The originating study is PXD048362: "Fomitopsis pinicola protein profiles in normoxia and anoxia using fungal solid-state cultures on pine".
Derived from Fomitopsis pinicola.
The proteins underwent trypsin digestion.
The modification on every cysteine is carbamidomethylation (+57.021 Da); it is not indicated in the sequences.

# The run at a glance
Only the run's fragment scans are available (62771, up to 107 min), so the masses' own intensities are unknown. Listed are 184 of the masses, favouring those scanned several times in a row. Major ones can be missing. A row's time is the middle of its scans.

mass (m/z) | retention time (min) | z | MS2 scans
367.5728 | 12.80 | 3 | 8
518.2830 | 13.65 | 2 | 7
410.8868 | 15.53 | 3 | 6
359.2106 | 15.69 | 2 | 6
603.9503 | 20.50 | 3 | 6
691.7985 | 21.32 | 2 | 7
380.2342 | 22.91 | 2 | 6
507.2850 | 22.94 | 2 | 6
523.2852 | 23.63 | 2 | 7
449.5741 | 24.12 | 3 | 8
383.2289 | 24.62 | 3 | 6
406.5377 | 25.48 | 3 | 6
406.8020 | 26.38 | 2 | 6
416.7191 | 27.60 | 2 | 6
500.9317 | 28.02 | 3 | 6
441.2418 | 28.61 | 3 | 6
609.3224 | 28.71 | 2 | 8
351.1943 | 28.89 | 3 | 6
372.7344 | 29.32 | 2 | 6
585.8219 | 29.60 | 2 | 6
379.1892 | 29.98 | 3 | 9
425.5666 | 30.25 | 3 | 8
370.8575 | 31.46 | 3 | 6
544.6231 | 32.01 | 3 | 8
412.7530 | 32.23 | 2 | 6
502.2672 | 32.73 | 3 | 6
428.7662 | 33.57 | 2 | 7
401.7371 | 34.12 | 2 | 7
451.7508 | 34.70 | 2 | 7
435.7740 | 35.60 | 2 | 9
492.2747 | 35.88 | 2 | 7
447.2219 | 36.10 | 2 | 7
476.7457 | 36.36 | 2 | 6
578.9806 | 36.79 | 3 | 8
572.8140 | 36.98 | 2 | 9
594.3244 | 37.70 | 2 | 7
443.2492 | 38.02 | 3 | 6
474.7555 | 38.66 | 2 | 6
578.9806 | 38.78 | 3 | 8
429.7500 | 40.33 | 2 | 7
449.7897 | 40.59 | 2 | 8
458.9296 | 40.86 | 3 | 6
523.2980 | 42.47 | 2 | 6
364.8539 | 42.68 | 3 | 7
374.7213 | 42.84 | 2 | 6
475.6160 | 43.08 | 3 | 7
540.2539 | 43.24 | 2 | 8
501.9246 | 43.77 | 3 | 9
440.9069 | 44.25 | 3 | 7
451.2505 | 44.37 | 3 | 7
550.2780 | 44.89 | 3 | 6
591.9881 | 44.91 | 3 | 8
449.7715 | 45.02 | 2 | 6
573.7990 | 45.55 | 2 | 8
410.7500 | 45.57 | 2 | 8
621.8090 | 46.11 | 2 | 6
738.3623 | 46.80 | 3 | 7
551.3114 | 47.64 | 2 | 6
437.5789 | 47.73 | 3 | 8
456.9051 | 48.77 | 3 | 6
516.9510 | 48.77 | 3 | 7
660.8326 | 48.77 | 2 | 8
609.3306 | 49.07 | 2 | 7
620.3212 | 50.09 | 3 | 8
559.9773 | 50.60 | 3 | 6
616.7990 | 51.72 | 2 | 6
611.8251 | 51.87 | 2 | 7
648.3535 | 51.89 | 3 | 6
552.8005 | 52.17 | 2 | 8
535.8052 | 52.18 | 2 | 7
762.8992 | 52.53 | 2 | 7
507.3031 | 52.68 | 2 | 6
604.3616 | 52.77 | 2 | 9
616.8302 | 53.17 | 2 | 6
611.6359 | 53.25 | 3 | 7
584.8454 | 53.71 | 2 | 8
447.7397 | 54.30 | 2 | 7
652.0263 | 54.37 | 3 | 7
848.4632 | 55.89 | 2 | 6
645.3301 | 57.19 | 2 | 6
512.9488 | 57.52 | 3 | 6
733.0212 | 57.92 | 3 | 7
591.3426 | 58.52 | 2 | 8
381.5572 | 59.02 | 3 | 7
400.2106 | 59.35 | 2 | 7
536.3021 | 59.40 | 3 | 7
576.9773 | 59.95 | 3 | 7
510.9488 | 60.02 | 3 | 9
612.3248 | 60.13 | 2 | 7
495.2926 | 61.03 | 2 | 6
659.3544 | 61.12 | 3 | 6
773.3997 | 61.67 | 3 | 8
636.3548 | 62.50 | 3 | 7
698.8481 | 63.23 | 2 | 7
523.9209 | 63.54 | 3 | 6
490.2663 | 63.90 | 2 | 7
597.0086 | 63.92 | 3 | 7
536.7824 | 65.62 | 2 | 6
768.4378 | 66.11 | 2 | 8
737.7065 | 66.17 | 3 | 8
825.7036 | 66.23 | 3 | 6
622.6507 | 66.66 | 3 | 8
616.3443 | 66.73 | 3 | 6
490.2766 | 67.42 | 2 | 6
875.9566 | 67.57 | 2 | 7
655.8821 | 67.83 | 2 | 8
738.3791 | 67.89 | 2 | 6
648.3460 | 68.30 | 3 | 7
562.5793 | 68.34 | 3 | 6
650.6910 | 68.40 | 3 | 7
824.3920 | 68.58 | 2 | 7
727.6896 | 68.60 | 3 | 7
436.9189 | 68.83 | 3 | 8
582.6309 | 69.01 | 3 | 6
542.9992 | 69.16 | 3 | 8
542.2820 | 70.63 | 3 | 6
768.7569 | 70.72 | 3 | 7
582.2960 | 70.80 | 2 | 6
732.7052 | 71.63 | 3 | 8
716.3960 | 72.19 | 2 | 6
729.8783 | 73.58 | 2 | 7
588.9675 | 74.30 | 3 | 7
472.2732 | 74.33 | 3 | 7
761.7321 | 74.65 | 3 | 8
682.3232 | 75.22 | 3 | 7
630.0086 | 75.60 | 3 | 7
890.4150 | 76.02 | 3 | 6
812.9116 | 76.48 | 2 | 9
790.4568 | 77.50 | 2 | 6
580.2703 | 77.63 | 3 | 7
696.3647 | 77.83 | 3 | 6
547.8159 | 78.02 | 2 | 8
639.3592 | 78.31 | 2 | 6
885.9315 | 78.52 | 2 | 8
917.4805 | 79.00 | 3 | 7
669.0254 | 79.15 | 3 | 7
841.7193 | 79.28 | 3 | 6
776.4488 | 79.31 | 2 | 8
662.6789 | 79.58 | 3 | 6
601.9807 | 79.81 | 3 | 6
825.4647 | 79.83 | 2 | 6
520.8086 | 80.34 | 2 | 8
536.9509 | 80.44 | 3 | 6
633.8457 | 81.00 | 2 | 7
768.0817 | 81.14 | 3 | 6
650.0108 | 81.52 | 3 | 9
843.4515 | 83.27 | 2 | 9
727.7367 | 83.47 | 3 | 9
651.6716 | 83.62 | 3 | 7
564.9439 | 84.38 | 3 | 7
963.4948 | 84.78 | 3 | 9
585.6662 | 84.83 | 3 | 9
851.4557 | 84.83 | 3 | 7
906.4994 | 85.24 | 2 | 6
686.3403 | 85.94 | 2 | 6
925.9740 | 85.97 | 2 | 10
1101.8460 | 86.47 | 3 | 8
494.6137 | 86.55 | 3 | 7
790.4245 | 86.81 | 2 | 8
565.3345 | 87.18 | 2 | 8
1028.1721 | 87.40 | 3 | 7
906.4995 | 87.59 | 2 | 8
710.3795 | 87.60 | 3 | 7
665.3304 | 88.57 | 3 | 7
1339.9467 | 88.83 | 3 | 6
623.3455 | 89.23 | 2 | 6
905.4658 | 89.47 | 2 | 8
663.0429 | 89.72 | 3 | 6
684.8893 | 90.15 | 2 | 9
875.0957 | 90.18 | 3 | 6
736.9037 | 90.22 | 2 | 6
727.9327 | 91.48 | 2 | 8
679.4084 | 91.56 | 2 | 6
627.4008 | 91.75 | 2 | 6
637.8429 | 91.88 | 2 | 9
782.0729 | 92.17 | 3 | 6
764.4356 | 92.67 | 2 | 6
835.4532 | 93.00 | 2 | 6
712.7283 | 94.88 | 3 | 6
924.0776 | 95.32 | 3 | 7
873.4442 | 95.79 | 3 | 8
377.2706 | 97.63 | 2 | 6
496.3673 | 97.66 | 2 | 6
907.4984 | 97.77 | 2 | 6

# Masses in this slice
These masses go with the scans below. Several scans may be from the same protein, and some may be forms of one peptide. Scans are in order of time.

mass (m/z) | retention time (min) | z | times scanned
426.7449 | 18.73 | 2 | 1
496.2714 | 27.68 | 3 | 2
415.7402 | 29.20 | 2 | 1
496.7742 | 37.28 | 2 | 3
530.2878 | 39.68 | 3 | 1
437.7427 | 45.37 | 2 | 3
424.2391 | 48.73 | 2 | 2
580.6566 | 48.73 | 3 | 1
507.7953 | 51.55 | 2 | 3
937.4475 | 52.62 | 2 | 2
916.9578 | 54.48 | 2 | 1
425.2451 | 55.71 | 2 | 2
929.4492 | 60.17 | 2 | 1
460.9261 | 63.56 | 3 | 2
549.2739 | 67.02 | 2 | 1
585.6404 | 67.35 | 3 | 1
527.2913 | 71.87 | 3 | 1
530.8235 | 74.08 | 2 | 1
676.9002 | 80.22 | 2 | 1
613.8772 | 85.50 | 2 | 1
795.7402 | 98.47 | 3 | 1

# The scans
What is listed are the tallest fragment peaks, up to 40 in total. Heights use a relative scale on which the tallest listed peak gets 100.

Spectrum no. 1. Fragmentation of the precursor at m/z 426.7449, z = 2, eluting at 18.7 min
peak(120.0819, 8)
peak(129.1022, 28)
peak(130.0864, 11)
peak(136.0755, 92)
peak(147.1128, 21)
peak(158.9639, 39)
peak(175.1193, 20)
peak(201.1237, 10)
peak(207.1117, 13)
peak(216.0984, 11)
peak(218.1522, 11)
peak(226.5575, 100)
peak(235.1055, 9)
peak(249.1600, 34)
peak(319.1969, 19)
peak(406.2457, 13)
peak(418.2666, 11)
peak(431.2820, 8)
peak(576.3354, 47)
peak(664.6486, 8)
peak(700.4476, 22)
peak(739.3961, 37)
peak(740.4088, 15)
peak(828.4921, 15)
Shortlist:
- IYGTVTAK (99%)
Protein: DUF1692-domain-containing protein (FOMPIDRAFT_1056111, S8DIE0, Fomitopsis schrenkii)
Fragment assignments: 136.08 Y immonium | 576.34 y6 | 739.40 y7 | 249.16 a2 | 129.10 y1-H2O | 147.11 y1 | 319.20 y3 | 418.27 y4 | 218.15 y2 | 130.09 y1-NH3 | 201.12 y2-NH3

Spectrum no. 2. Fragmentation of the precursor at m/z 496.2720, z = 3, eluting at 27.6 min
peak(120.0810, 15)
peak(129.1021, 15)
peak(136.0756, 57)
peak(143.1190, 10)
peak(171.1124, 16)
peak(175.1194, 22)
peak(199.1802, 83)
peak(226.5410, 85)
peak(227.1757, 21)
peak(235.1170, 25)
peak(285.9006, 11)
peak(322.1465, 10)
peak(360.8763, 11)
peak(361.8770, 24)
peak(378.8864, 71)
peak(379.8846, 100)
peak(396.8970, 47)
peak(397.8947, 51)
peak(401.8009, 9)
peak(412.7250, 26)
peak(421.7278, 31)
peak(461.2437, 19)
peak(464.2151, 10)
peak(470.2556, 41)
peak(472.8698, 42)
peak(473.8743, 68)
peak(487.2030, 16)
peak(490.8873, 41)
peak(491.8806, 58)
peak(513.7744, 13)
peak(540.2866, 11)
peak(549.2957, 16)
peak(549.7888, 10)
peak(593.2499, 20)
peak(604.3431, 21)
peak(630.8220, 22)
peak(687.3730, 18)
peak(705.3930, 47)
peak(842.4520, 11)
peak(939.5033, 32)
Shortlist:
- LLYASPHTGAVTTR (99%)
Protein: Dihydroorotate oxidase (FOMPIDRAFT_1124023, S8FDL3, Fomitopsis schrenkii)
Fragment assignments: 199.18 a2 | 136.08 Y immonium | 705.39 y7 | 470.26 y9²⁺ | 939.50 y9 | 421.73 y8²⁺ | 412.73 y8-H2O²⁺ | 630.82 y12²⁺ | 175.12 y1 | 604.34 y6 | 227.18 b2 | 461.24 y9-H2O²⁺ | 687.37 y13²⁺ | 549.30 y11²⁺ | 513.77 y10²⁺ | 842.45 y8 | 540.29 y11-H2O²⁺

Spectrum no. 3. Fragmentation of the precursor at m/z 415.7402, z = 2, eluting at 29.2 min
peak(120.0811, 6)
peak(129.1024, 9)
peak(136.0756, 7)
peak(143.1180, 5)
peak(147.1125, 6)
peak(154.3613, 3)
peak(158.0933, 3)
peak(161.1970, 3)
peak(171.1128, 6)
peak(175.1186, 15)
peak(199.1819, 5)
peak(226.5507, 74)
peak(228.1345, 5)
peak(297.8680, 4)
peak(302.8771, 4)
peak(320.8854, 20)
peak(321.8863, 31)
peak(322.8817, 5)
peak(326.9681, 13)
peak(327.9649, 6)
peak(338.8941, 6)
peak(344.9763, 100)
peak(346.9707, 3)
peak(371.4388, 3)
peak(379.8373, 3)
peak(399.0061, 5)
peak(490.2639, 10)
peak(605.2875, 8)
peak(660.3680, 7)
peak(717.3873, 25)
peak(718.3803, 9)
Shortlist:
- LGGLTVDR (85%)
Protein: assimilatory sulfite reductase (NADPH) (FOMPIDRAFT_1059065, S8EE30, Fomitopsis schrenkii)
Fragment assignments: 717.39 y7 | 175.12 y1 | 490.26 y4 | 660.37 y6 | 171.11 b2 | 228.13 b3 | 143.12 a2 | 158.09 y1-NH3

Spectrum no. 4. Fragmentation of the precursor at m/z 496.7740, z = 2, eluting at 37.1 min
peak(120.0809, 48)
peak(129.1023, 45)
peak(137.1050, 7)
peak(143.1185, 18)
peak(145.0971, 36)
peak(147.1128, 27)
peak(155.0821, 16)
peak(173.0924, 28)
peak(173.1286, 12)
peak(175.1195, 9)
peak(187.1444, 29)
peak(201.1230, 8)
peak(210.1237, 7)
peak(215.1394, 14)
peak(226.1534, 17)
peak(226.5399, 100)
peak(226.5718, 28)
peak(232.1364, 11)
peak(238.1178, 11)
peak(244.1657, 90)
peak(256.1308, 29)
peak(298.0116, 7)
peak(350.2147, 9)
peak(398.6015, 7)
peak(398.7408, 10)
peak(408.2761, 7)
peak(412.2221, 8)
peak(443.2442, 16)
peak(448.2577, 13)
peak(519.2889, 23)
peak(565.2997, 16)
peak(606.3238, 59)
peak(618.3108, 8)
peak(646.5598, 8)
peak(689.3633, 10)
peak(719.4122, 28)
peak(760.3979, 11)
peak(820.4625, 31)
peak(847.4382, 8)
Shortlist:
- ATTLSAGFPK (99%)
Protein: Isocitrate dehydrogenase [NAD] subunit 1, mitochondrial (FOMPIDRAFT_73511, S8EFH1, Fomitopsis schrenkii)
Fragment assignments: 244.17 y2 | 606.32 y6 | 120.08 F immonium | 129.10 y1-H2O | 145.10 a2 | 820.46 y8 | 256.13 b3-H2O | 187.14 int TL-CO | 719.41 y7 | 173.09 b2 | 147.11 y1 | 519.29 y5 | 226.15 y2-H2O | 155.08 b2-H2O | 215.14 int TL | 448.26 y4 | 173.13 int LS-CO | 201.12 int LS

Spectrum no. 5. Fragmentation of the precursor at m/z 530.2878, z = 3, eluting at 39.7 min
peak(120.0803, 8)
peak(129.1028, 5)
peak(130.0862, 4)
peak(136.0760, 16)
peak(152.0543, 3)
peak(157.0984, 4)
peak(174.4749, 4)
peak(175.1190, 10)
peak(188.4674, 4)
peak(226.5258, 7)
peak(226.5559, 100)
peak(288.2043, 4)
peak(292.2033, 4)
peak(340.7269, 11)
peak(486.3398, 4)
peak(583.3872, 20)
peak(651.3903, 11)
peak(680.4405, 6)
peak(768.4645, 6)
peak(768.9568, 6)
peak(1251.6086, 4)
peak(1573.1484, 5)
Shortlist:
- IYHSYASSPPLVVR (90%)
Protein: Type 2A phosphatase activator TIP41 (FOMPIDRAFT_1024528, S8FKG7, Fomitopsis schrenkii)
Fragment assignments: 583.39 y5 | 136.08 Y immonium | 340.73 y6²⁺ | 175.12 y1 | 680.44 y6 | 486.34 y4 | 292.20 y5²⁺

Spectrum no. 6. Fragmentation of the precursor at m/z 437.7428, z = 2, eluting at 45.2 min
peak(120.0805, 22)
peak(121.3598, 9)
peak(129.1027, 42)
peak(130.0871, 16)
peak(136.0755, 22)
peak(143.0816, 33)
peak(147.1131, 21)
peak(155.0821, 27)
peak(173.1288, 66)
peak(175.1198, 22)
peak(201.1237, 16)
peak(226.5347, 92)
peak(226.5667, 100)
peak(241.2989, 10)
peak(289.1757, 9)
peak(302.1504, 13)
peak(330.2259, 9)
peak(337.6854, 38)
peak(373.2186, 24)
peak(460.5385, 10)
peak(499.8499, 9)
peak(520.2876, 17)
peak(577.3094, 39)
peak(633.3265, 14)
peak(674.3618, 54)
Shortlist:
- SLPGFPTR (99%)
Protein: Isocitrate dehydrogenase [NAD] subunit 1, mitochondrial (FOMPIDRAFT_73511, S8EFH1, Fomitopsis schrenkii)
Fragment assignments: 173.13 a2 | 674.36 y6 | 577.31 y5 | 337.69 y6²⁺ | 155.08 int PG | 373.22 y3 | 175.12 y1 | 120.08 F immonium | 520.29 y4 | 201.12 b2 | 302.15 int PGF

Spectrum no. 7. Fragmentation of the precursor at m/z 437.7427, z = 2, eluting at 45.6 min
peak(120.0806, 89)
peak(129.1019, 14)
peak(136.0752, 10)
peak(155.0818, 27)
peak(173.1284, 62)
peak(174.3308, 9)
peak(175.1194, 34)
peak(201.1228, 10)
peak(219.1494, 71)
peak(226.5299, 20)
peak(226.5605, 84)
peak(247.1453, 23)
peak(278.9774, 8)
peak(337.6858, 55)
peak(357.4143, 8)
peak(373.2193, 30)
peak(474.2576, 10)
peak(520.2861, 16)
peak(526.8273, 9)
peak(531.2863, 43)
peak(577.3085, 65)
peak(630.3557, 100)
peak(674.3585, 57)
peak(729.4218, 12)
Same precursor as scan 6 and at about the same time. The peaks in common include that scan's b2, y1, y3, y4, y5, y6 and y6²⁺.
Shortlist:
- SLPGFPTR (99%)
Protein: Isocitrate dehydrogenase [NAD] subunit 1, mitochondrial (FOMPIDRAFT_73511, S8EFH1, Fomitopsis schrenkii)
Fragment assignments: 120.08 F immonium | 577.31 y5 | 173.13 a2 | 674.36 y6 | 337.69 y6²⁺ | 175.12 y1 | 373.22 y3 | 155.08 int PG | 520.29 y4 | 201.12 b2

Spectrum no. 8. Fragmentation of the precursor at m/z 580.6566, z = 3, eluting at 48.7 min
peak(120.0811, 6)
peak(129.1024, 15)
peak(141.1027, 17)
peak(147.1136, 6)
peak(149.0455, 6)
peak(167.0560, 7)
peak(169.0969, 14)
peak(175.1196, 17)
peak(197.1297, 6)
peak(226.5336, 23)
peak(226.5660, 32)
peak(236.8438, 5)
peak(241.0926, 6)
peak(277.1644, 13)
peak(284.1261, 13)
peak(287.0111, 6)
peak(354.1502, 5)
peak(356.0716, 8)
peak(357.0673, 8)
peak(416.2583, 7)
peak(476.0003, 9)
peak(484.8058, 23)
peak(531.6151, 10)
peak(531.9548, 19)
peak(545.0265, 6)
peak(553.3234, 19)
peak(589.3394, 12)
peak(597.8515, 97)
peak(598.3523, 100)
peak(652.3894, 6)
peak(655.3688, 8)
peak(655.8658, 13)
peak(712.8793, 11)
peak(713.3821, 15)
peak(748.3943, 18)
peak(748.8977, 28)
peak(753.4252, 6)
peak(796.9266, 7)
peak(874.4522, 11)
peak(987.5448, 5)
Shortlist:
- DTQRPYLLTVHGLAR (90%)
Protein: Lon protease homolog (FOMPIDRAFT_1128714, S8DXI6, Fomitopsis schrenkii)
Fragment assignments: 553.32 y5 | 175.12 y1 | 277.16 y5²⁺ | 874.45 b7 | 416.26 y4 | 652.39 y6 | 753.43 y7 | 987.54 b8

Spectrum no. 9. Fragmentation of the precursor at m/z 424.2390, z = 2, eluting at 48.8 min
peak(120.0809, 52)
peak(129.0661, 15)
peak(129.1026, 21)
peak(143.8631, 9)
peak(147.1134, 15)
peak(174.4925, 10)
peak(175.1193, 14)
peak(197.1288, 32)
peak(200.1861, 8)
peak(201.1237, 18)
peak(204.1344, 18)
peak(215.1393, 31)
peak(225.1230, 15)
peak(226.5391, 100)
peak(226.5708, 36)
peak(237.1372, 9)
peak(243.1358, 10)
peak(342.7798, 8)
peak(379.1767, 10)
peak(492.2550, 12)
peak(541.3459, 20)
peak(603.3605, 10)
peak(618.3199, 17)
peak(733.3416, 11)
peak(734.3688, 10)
Shortlist: no confident match

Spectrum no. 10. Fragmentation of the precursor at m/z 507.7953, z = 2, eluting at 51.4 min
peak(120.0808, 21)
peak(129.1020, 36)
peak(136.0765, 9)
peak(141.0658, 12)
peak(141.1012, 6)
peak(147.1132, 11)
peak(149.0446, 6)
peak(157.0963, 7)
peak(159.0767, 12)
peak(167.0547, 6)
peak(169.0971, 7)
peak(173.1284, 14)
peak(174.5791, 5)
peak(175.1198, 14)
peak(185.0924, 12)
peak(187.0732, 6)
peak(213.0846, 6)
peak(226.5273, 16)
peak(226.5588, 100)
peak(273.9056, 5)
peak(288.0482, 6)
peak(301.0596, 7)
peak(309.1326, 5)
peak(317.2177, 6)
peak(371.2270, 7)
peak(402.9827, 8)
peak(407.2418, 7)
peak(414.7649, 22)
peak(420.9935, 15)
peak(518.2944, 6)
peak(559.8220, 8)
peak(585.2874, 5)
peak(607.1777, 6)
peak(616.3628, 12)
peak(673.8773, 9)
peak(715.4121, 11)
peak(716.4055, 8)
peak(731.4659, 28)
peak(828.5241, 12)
Shortlist:
- ADPSLTIGLK (99%)
Protein: Dihydroorotate oxidase (FOMPIDRAFT_1124023, S8FDL3, Fomitopsis schrenkii)
Fragment assignments: 129.10 y1-H2O | 731.47 y7 | 414.76 y8²⁺ | 159.08 a2 | 828.52 y8 | 147.11 y1 | 317.22 y3 | 187.07 b2 | 585.29 b6

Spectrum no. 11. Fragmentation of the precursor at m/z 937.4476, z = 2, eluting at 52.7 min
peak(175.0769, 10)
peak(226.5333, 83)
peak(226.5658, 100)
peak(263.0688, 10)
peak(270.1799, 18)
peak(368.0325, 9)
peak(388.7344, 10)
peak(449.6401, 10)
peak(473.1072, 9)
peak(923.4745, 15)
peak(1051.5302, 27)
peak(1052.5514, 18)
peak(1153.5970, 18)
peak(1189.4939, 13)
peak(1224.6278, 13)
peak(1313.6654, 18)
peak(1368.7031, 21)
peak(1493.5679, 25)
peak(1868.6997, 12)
Shortlist:
- TADM[+15.9949]AGSATTSEFTGAVIK (60%)
Protein: Isocitrate dehydrogenase [NAD] subunit 1, mitochondrial (FOMPIDRAFT_73511, S8EFH1, Fomitopsis schrenkii), if the peptide is right
Fragment assignments: 1368.70 y14 | 1153.60 y11 | 1052.55 y10 | 1224.63 y12

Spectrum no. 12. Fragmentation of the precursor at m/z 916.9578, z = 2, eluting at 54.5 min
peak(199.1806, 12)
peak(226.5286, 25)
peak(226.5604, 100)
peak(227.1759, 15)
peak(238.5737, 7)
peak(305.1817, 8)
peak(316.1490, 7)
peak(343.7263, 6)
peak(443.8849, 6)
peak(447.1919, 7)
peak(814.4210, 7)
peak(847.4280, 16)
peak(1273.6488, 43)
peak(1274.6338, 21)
Shortlist:
- ILSDMPSEISQQAGAGTK (60%)
Protein: Type 2A phosphatase activator TIP41 (FOMPIDRAFT_1024528, S8FKG7, Fomitopsis schrenkii), if the peptide is right
Fragment assignments: 1273.65 y13 | 847.43 y9 | 227.18 b2 | 199.18 a2 | 305.18 y3 | 447.19 int LSDM | 316.15 int LSD

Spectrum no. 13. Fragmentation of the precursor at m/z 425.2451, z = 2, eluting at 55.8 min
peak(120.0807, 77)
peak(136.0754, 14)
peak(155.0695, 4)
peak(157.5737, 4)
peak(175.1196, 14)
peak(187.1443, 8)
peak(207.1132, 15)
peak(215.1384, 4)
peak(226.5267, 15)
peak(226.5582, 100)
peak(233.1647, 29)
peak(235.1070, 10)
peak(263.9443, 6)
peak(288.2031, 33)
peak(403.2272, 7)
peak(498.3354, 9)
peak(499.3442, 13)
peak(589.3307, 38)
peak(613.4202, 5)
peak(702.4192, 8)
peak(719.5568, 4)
Shortlist:
- FLSVDLR (99%)
Protein: DUF1692-domain-containing protein (FOMPIDRAFT_1056111, S8DIE0, Fomitopsis schrenkii)
Fragment assignments: 120.08 F immonium | 589.33 y5 | 288.20 y2 | 233.16 a2 | 175.12 y1 | 702.42 y6 | 403.23 y3

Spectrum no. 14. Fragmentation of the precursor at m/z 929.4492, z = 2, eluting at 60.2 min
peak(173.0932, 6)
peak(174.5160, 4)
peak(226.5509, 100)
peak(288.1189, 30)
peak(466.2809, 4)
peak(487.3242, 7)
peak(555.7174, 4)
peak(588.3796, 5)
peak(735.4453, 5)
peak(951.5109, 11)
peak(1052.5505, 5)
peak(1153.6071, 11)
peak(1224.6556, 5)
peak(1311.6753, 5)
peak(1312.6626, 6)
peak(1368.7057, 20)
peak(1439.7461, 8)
Shortlist:
- TADMAGSATTSEFTGAVIK (99%)
Protein: Isocitrate dehydrogenase [NAD] subunit 1, mitochondrial (FOMPIDRAFT_73511, S8EFH1, Fomitopsis schrenkii)
Fragment assignments: 288.12 b3 | 1368.71 y14 | 951.51 y9 | 1153.61 y11 | 1439.75 y15 | 487.32 y5 | 173.09 b2 | 1224.66 y12 | 588.38 y6 | 1052.55 y10 | 1311.68 y13 | 735.45 y7

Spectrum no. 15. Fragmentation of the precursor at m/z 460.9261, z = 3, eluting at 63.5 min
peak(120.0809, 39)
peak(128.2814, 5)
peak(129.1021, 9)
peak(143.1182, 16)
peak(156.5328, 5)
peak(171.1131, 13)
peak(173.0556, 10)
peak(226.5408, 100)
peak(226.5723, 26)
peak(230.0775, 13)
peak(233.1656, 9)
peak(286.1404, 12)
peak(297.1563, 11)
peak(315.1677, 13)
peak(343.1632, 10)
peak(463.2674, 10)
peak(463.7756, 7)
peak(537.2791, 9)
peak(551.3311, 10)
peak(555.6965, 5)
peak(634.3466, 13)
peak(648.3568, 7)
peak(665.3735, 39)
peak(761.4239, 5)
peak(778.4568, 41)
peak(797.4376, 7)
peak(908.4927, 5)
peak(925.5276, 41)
Shortlist:
- LGDGLFLNTFRK (99%)
Protein: Isocitrate dehydrogenase [NAD] subunit 1, mitochondrial (FOMPIDRAFT_73511, S8EFH1, Fomitopsis schrenkii)
Fragment assignments: 925.53 y7 | 778.46 y6 | 665.37 y5 | 120.08 F immonium | 143.12 a2 | 315.17 a4 | 230.08 int GDG | 171.11 b2 | 634.35 y11²⁺ | 286.14 b3 | 343.16 b4 | 551.33 y4 | 463.27 y7²⁺ | 173.06 int GD | 129.10 y1-H2O | 908.49 y7-NH3

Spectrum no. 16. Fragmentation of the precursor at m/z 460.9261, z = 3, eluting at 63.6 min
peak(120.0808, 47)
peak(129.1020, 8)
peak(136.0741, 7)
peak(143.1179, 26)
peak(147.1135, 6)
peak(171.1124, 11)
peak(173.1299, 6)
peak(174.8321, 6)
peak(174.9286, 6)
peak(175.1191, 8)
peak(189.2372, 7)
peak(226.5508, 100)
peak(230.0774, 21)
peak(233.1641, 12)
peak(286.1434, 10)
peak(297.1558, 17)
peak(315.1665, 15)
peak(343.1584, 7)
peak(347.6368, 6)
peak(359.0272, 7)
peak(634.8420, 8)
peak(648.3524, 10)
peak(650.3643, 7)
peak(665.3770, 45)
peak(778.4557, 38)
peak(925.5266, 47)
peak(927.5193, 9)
Same precursor as scan 15 and at about the same time. The peaks in common include scan 15's b2, b3, b4, y5, y6 and y7.
Shortlist:
- LGDGLFLNTFRK (99%)
Protein: Isocitrate dehydrogenase [NAD] subunit 1, mitochondrial (FOMPIDRAFT_73511, S8EFH1, Fomitopsis schrenkii)
Fragment assignments: 925.53 y7 | 120.08 F immonium | 665.38 y5 | 778.46 y6 | 143.12 a2 | 230.08 int GDG | 315.17 a4 | 171.11 b2 | 286.14 b3 | 648.35 y5-NH3 | 129.10 y1-H2O | 343.16 b4 | 147.11 y1

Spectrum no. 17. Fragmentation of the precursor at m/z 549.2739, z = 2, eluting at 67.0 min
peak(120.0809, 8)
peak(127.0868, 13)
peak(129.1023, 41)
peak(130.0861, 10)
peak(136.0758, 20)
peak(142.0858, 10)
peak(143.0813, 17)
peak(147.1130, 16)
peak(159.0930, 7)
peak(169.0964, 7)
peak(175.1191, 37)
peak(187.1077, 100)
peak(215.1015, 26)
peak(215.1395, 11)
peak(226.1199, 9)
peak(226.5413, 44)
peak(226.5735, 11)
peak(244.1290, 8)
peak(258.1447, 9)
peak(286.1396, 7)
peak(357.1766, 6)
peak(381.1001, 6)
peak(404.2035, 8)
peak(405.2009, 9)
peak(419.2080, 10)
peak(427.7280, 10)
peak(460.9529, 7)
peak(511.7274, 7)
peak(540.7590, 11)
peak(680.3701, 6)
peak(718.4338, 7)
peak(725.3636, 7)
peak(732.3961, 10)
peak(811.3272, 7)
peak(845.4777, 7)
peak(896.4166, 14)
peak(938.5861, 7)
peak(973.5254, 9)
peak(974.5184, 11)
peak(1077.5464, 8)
Shortlist: none found

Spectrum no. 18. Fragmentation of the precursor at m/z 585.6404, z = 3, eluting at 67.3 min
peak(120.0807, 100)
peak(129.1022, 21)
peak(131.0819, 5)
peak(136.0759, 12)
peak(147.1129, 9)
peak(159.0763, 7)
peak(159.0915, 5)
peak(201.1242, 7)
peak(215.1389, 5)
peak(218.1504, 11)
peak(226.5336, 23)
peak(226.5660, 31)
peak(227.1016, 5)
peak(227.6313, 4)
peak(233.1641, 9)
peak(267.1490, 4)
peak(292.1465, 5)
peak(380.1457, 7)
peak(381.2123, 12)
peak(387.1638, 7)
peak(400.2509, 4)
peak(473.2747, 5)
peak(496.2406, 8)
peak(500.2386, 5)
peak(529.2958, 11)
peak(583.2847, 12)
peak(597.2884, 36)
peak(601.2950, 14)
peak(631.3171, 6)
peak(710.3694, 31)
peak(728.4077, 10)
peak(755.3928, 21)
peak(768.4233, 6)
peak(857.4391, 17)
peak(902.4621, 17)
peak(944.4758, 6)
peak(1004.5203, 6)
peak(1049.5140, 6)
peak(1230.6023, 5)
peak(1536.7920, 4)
Shortlist:
- RDDLTPLTDPNWIAK (99%)
Protein: Type 2A phosphatase activator TIP41 (FOMPIDRAFT_1024528, S8FKG7, Fomitopsis schrenkii)
Fragment assignments: 129.10 y1-H2O | 601.30 b5 | 583.28 b5-H2O | 218.15 y2 | 529.30 y9²⁺ | 728.41 y6 | 147.11 y1 | 387.16 b3 | 201.12 y2-NH3 | 944.48 y8 | 500.24 b4 | 292.15 b5-H2O²⁺ | 159.09 W immonium

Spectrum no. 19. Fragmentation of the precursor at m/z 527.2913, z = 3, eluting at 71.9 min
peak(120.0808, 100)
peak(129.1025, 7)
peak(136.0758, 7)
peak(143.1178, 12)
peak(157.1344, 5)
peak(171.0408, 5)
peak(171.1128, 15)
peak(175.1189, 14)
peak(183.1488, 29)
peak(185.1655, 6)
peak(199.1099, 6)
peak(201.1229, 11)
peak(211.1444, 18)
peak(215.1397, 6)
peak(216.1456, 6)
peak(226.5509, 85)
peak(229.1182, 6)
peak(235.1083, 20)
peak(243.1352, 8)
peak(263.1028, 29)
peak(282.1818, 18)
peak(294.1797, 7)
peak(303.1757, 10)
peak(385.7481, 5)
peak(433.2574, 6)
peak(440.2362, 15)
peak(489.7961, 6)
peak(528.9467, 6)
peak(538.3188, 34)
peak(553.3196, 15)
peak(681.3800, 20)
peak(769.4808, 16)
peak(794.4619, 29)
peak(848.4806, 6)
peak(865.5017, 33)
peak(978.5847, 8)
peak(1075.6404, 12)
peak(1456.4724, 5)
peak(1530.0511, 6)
Shortlist:
- FDLEPLALQIHQR (99%)
Protein: DUF1692-domain-containing protein (FOMPIDRAFT_1056111, S8DIE0, Fomitopsis schrenkii)
Fragment assignments: 120.08 F immonium | 538.32 y9²⁺ | 865.50 y7 | 794.46 y6 | 183.15 int PL-CO | 263.10 b2 | 681.38 y5 | 235.11 a2 | 282.18 int PLA | 211.14 int PL | 440.24 y3 | 553.32 y4 | 175.12 y1 | 1075.64 y9 | 201.12 int DL-CO | 303.18 y2 | 978.58 y8 | 243.14 int LE | 489.80 y8²⁺ | 433.26 y7²⁺ | 848.48 y7-NH3 | 229.12 int DL | 215.14 int LE-CO

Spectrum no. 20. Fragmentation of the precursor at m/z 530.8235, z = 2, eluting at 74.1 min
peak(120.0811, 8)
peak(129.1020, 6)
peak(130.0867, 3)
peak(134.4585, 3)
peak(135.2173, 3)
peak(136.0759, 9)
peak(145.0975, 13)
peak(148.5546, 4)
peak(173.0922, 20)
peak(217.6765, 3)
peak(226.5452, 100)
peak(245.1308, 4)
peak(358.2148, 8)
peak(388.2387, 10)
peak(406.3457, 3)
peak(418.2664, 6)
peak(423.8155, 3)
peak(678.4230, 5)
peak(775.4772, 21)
Shortlist:
- TAIPFLIGTK (90%)
Protein: Small GTPase (DAEQUDRAFT_731618, A0A165M4M7, Daedalea quercina)
Fragment assignments: 775.48 y7 | 173.09 b2 | 145.10 a2 | 388.24 y7²⁺ | 120.08 F immonium | 358.21 int IPF | 418.27 y4 | 129.10 y1-H2O | 678.42 y6 | 130.09 y1-NH3

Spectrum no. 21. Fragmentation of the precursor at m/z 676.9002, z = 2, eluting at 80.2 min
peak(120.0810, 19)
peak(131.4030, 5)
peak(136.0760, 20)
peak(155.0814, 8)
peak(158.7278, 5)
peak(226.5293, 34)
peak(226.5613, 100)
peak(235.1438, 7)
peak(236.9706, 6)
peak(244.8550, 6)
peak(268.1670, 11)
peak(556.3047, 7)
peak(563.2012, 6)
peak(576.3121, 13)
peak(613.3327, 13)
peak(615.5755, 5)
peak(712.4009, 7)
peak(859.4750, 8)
Shortlist:
- GPILLFVGPPGTGK (90%)
Protein: Lon protease homolog (FOMPIDRAFT_1128714, S8DXI6, Fomitopsis schrenkii)
Fragment assignments: 120.08 F immonium | 613.33 y7 | 268.17 b3 | 859.48 y9 | 155.08 b2 | 712.40 y8 | 556.30 y6

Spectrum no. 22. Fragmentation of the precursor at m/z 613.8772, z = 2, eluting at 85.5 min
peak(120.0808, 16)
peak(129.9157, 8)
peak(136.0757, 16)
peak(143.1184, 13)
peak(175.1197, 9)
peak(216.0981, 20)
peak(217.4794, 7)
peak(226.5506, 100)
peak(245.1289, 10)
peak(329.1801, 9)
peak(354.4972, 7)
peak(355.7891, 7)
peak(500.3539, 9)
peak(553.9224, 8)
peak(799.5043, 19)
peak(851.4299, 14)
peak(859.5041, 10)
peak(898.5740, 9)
Shortlist:
- SAGLVLADVLIR (90%)
Protein: DUF726-domain-containing protein (DAEQUDRAFT_762179, A0A165TCM9, Daedalea quercina)
Fragment assignments: 216.10 b3 | 799.50 y7 | 329.18 b4 | 898.57 y8 | 500.35 y4 | 175.12 y1

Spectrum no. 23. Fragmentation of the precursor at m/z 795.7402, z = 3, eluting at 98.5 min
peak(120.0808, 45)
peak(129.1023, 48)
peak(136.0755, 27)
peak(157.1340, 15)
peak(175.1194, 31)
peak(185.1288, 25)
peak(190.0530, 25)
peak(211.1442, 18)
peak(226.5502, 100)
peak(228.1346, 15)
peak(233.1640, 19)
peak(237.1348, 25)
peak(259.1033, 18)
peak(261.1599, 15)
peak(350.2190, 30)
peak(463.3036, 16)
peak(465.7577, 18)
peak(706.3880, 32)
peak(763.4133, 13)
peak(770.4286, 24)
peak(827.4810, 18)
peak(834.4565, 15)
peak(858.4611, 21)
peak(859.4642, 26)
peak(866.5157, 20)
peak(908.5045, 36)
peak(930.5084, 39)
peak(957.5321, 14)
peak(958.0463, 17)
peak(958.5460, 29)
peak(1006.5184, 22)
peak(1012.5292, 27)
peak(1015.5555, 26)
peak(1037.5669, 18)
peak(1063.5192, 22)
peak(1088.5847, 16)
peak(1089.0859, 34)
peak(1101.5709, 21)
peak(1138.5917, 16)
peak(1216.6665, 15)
Shortlist:
- HLGLDNLADNIASATFDVINSGK (60%)
Protein: Isocitrate dehydrogenase [NAD] subunit 1, mitochondrial (FOMPIDRAFT_73511, S8EFH1, Fomitopsis schrenkii), if the peptide is right
Fragment assignments: 129.10 y1-H2O | 120.08 F immonium | 1063.52 b10 | 1138.59 y11 | 834.46 b8 | 763.41 b7

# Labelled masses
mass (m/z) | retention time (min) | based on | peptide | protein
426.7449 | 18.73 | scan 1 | IYGTVTAK | DUF1692-domain-containing protein (S8DIE0)
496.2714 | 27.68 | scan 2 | LLYASPHTGAVTTR | Dihydroorotate oxidase (S8FDL3)
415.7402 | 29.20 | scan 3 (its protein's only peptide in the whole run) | LGGLTVDR | assimilatory sulfite reductase (NADPH) (S8EE30) (rests on one peptide)
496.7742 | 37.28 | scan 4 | ATTLSAGFPK | Isocitrate dehydrogenase [NAD] subunit 1, mitochondrial (S8EFH1)
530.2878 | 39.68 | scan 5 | IYHSYASSPPLVVR | Type 2A phosphatase activator TIP41 (S8FKG7)
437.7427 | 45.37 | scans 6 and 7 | SLPGFPTR | Isocitrate dehydrogenase [NAD] subunit 1, mitochondrial (S8EFH1)
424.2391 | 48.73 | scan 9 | no label | -
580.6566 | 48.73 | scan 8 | DTQRPYLLTVHGLAR | Lon protease homolog (S8DXI6)
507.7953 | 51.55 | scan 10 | ADPSLTIGLK | Dihydroorotate oxidase (S8FDL3)
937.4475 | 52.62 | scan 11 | TADM[+15.9949]AGSATTSEFTGAVIK (uncertain) | Isocitrate dehydrogenase [NAD] subunit 1, mitochondrial (S8EFH1), if the peptide is right
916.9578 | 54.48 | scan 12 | ILSDMPSEISQQAGAGTK (uncertain) | Type 2A phosphatase activator TIP41 (S8FKG7), if the peptide is right
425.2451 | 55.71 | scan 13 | FLSVDLR | DUF1692-domain-containing protein (S8DIE0)
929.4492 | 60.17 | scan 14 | TADMAGSATTSEFTGAVIK | Isocitrate dehydrogenase [NAD] subunit 1, mitochondrial (S8EFH1)
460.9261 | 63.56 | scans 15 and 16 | LGDGLFLNTFRK | Isocitrate dehydrogenase [NAD] subunit 1, mitochondrial (S8EFH1)
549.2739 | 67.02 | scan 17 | no label | -
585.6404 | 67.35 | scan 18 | RDDLTPLTDPNWIAK | Type 2A phosphatase activator TIP41 (S8FKG7)
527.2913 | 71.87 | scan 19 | FDLEPLALQIHQR | DUF1692-domain-containing protein (S8DIE0)
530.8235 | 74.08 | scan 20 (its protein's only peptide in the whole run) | TAIPFLIGTK | Small GTPase (A0A165M4M7) (rests on one peptide)
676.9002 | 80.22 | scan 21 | GPILLFVGPPGTGK | Lon protease homolog (S8DXI6)
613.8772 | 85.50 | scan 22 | SAGLVLADVLIR | DUF726-domain-containing protein (A0A165TCM9)
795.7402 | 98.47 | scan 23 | HLGLDNLADNIASATFDVINSGK (uncertain) | Isocitrate dehydrogenase [NAD] subunit 1, mitochondrial (S8EFH1), if the peptide is right

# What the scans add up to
- Scans 1, 13 and 19: 3 peptides of DUF1692-domain-containing protein (FOMPIDRAFT_1056111, S8DIE0, Fomitopsis schrenkii). These scans cover residues 99-105, 181-188 and 296-308 of its 548 residues.
- Scans 2 and 10: 2 peptides of Dihydroorotate oxidase (FOMPIDRAFT_1124023, S8FDL3, Fomitopsis schrenkii). These scans cover residues 30-43 and 178-187 of its 342 residues.
- Scans 4, 6, 7, 14, 15 and 16: 4 peptides of Isocitrate dehydrogenase [NAD] subunit 1, mitochondrial (FOMPIDRAFT_73511, S8EFH1, Fomitopsis schrenkii). These scans cover residues 19-28, 137-144, 214-225 and 352-370 of its 374 residues. Scans 11 and 23 may belong here too.
- Scans 5 and 18: 2 peptides of Type 2A phosphatase activator TIP41 (FOMPIDRAFT_1024528, S8FKG7, Fomitopsis schrenkii). These scans cover residues 226-239 and 258-272 of its 308 residues. Scan 12 may belong here too.
- Scans 8 and 21: 2 peptides of Lon protease homolog (FOMPIDRAFT_1128714, S8DXI6, Fomitopsis schrenkii). These scans cover residues 83-97 and 453-466 of its 926 residues.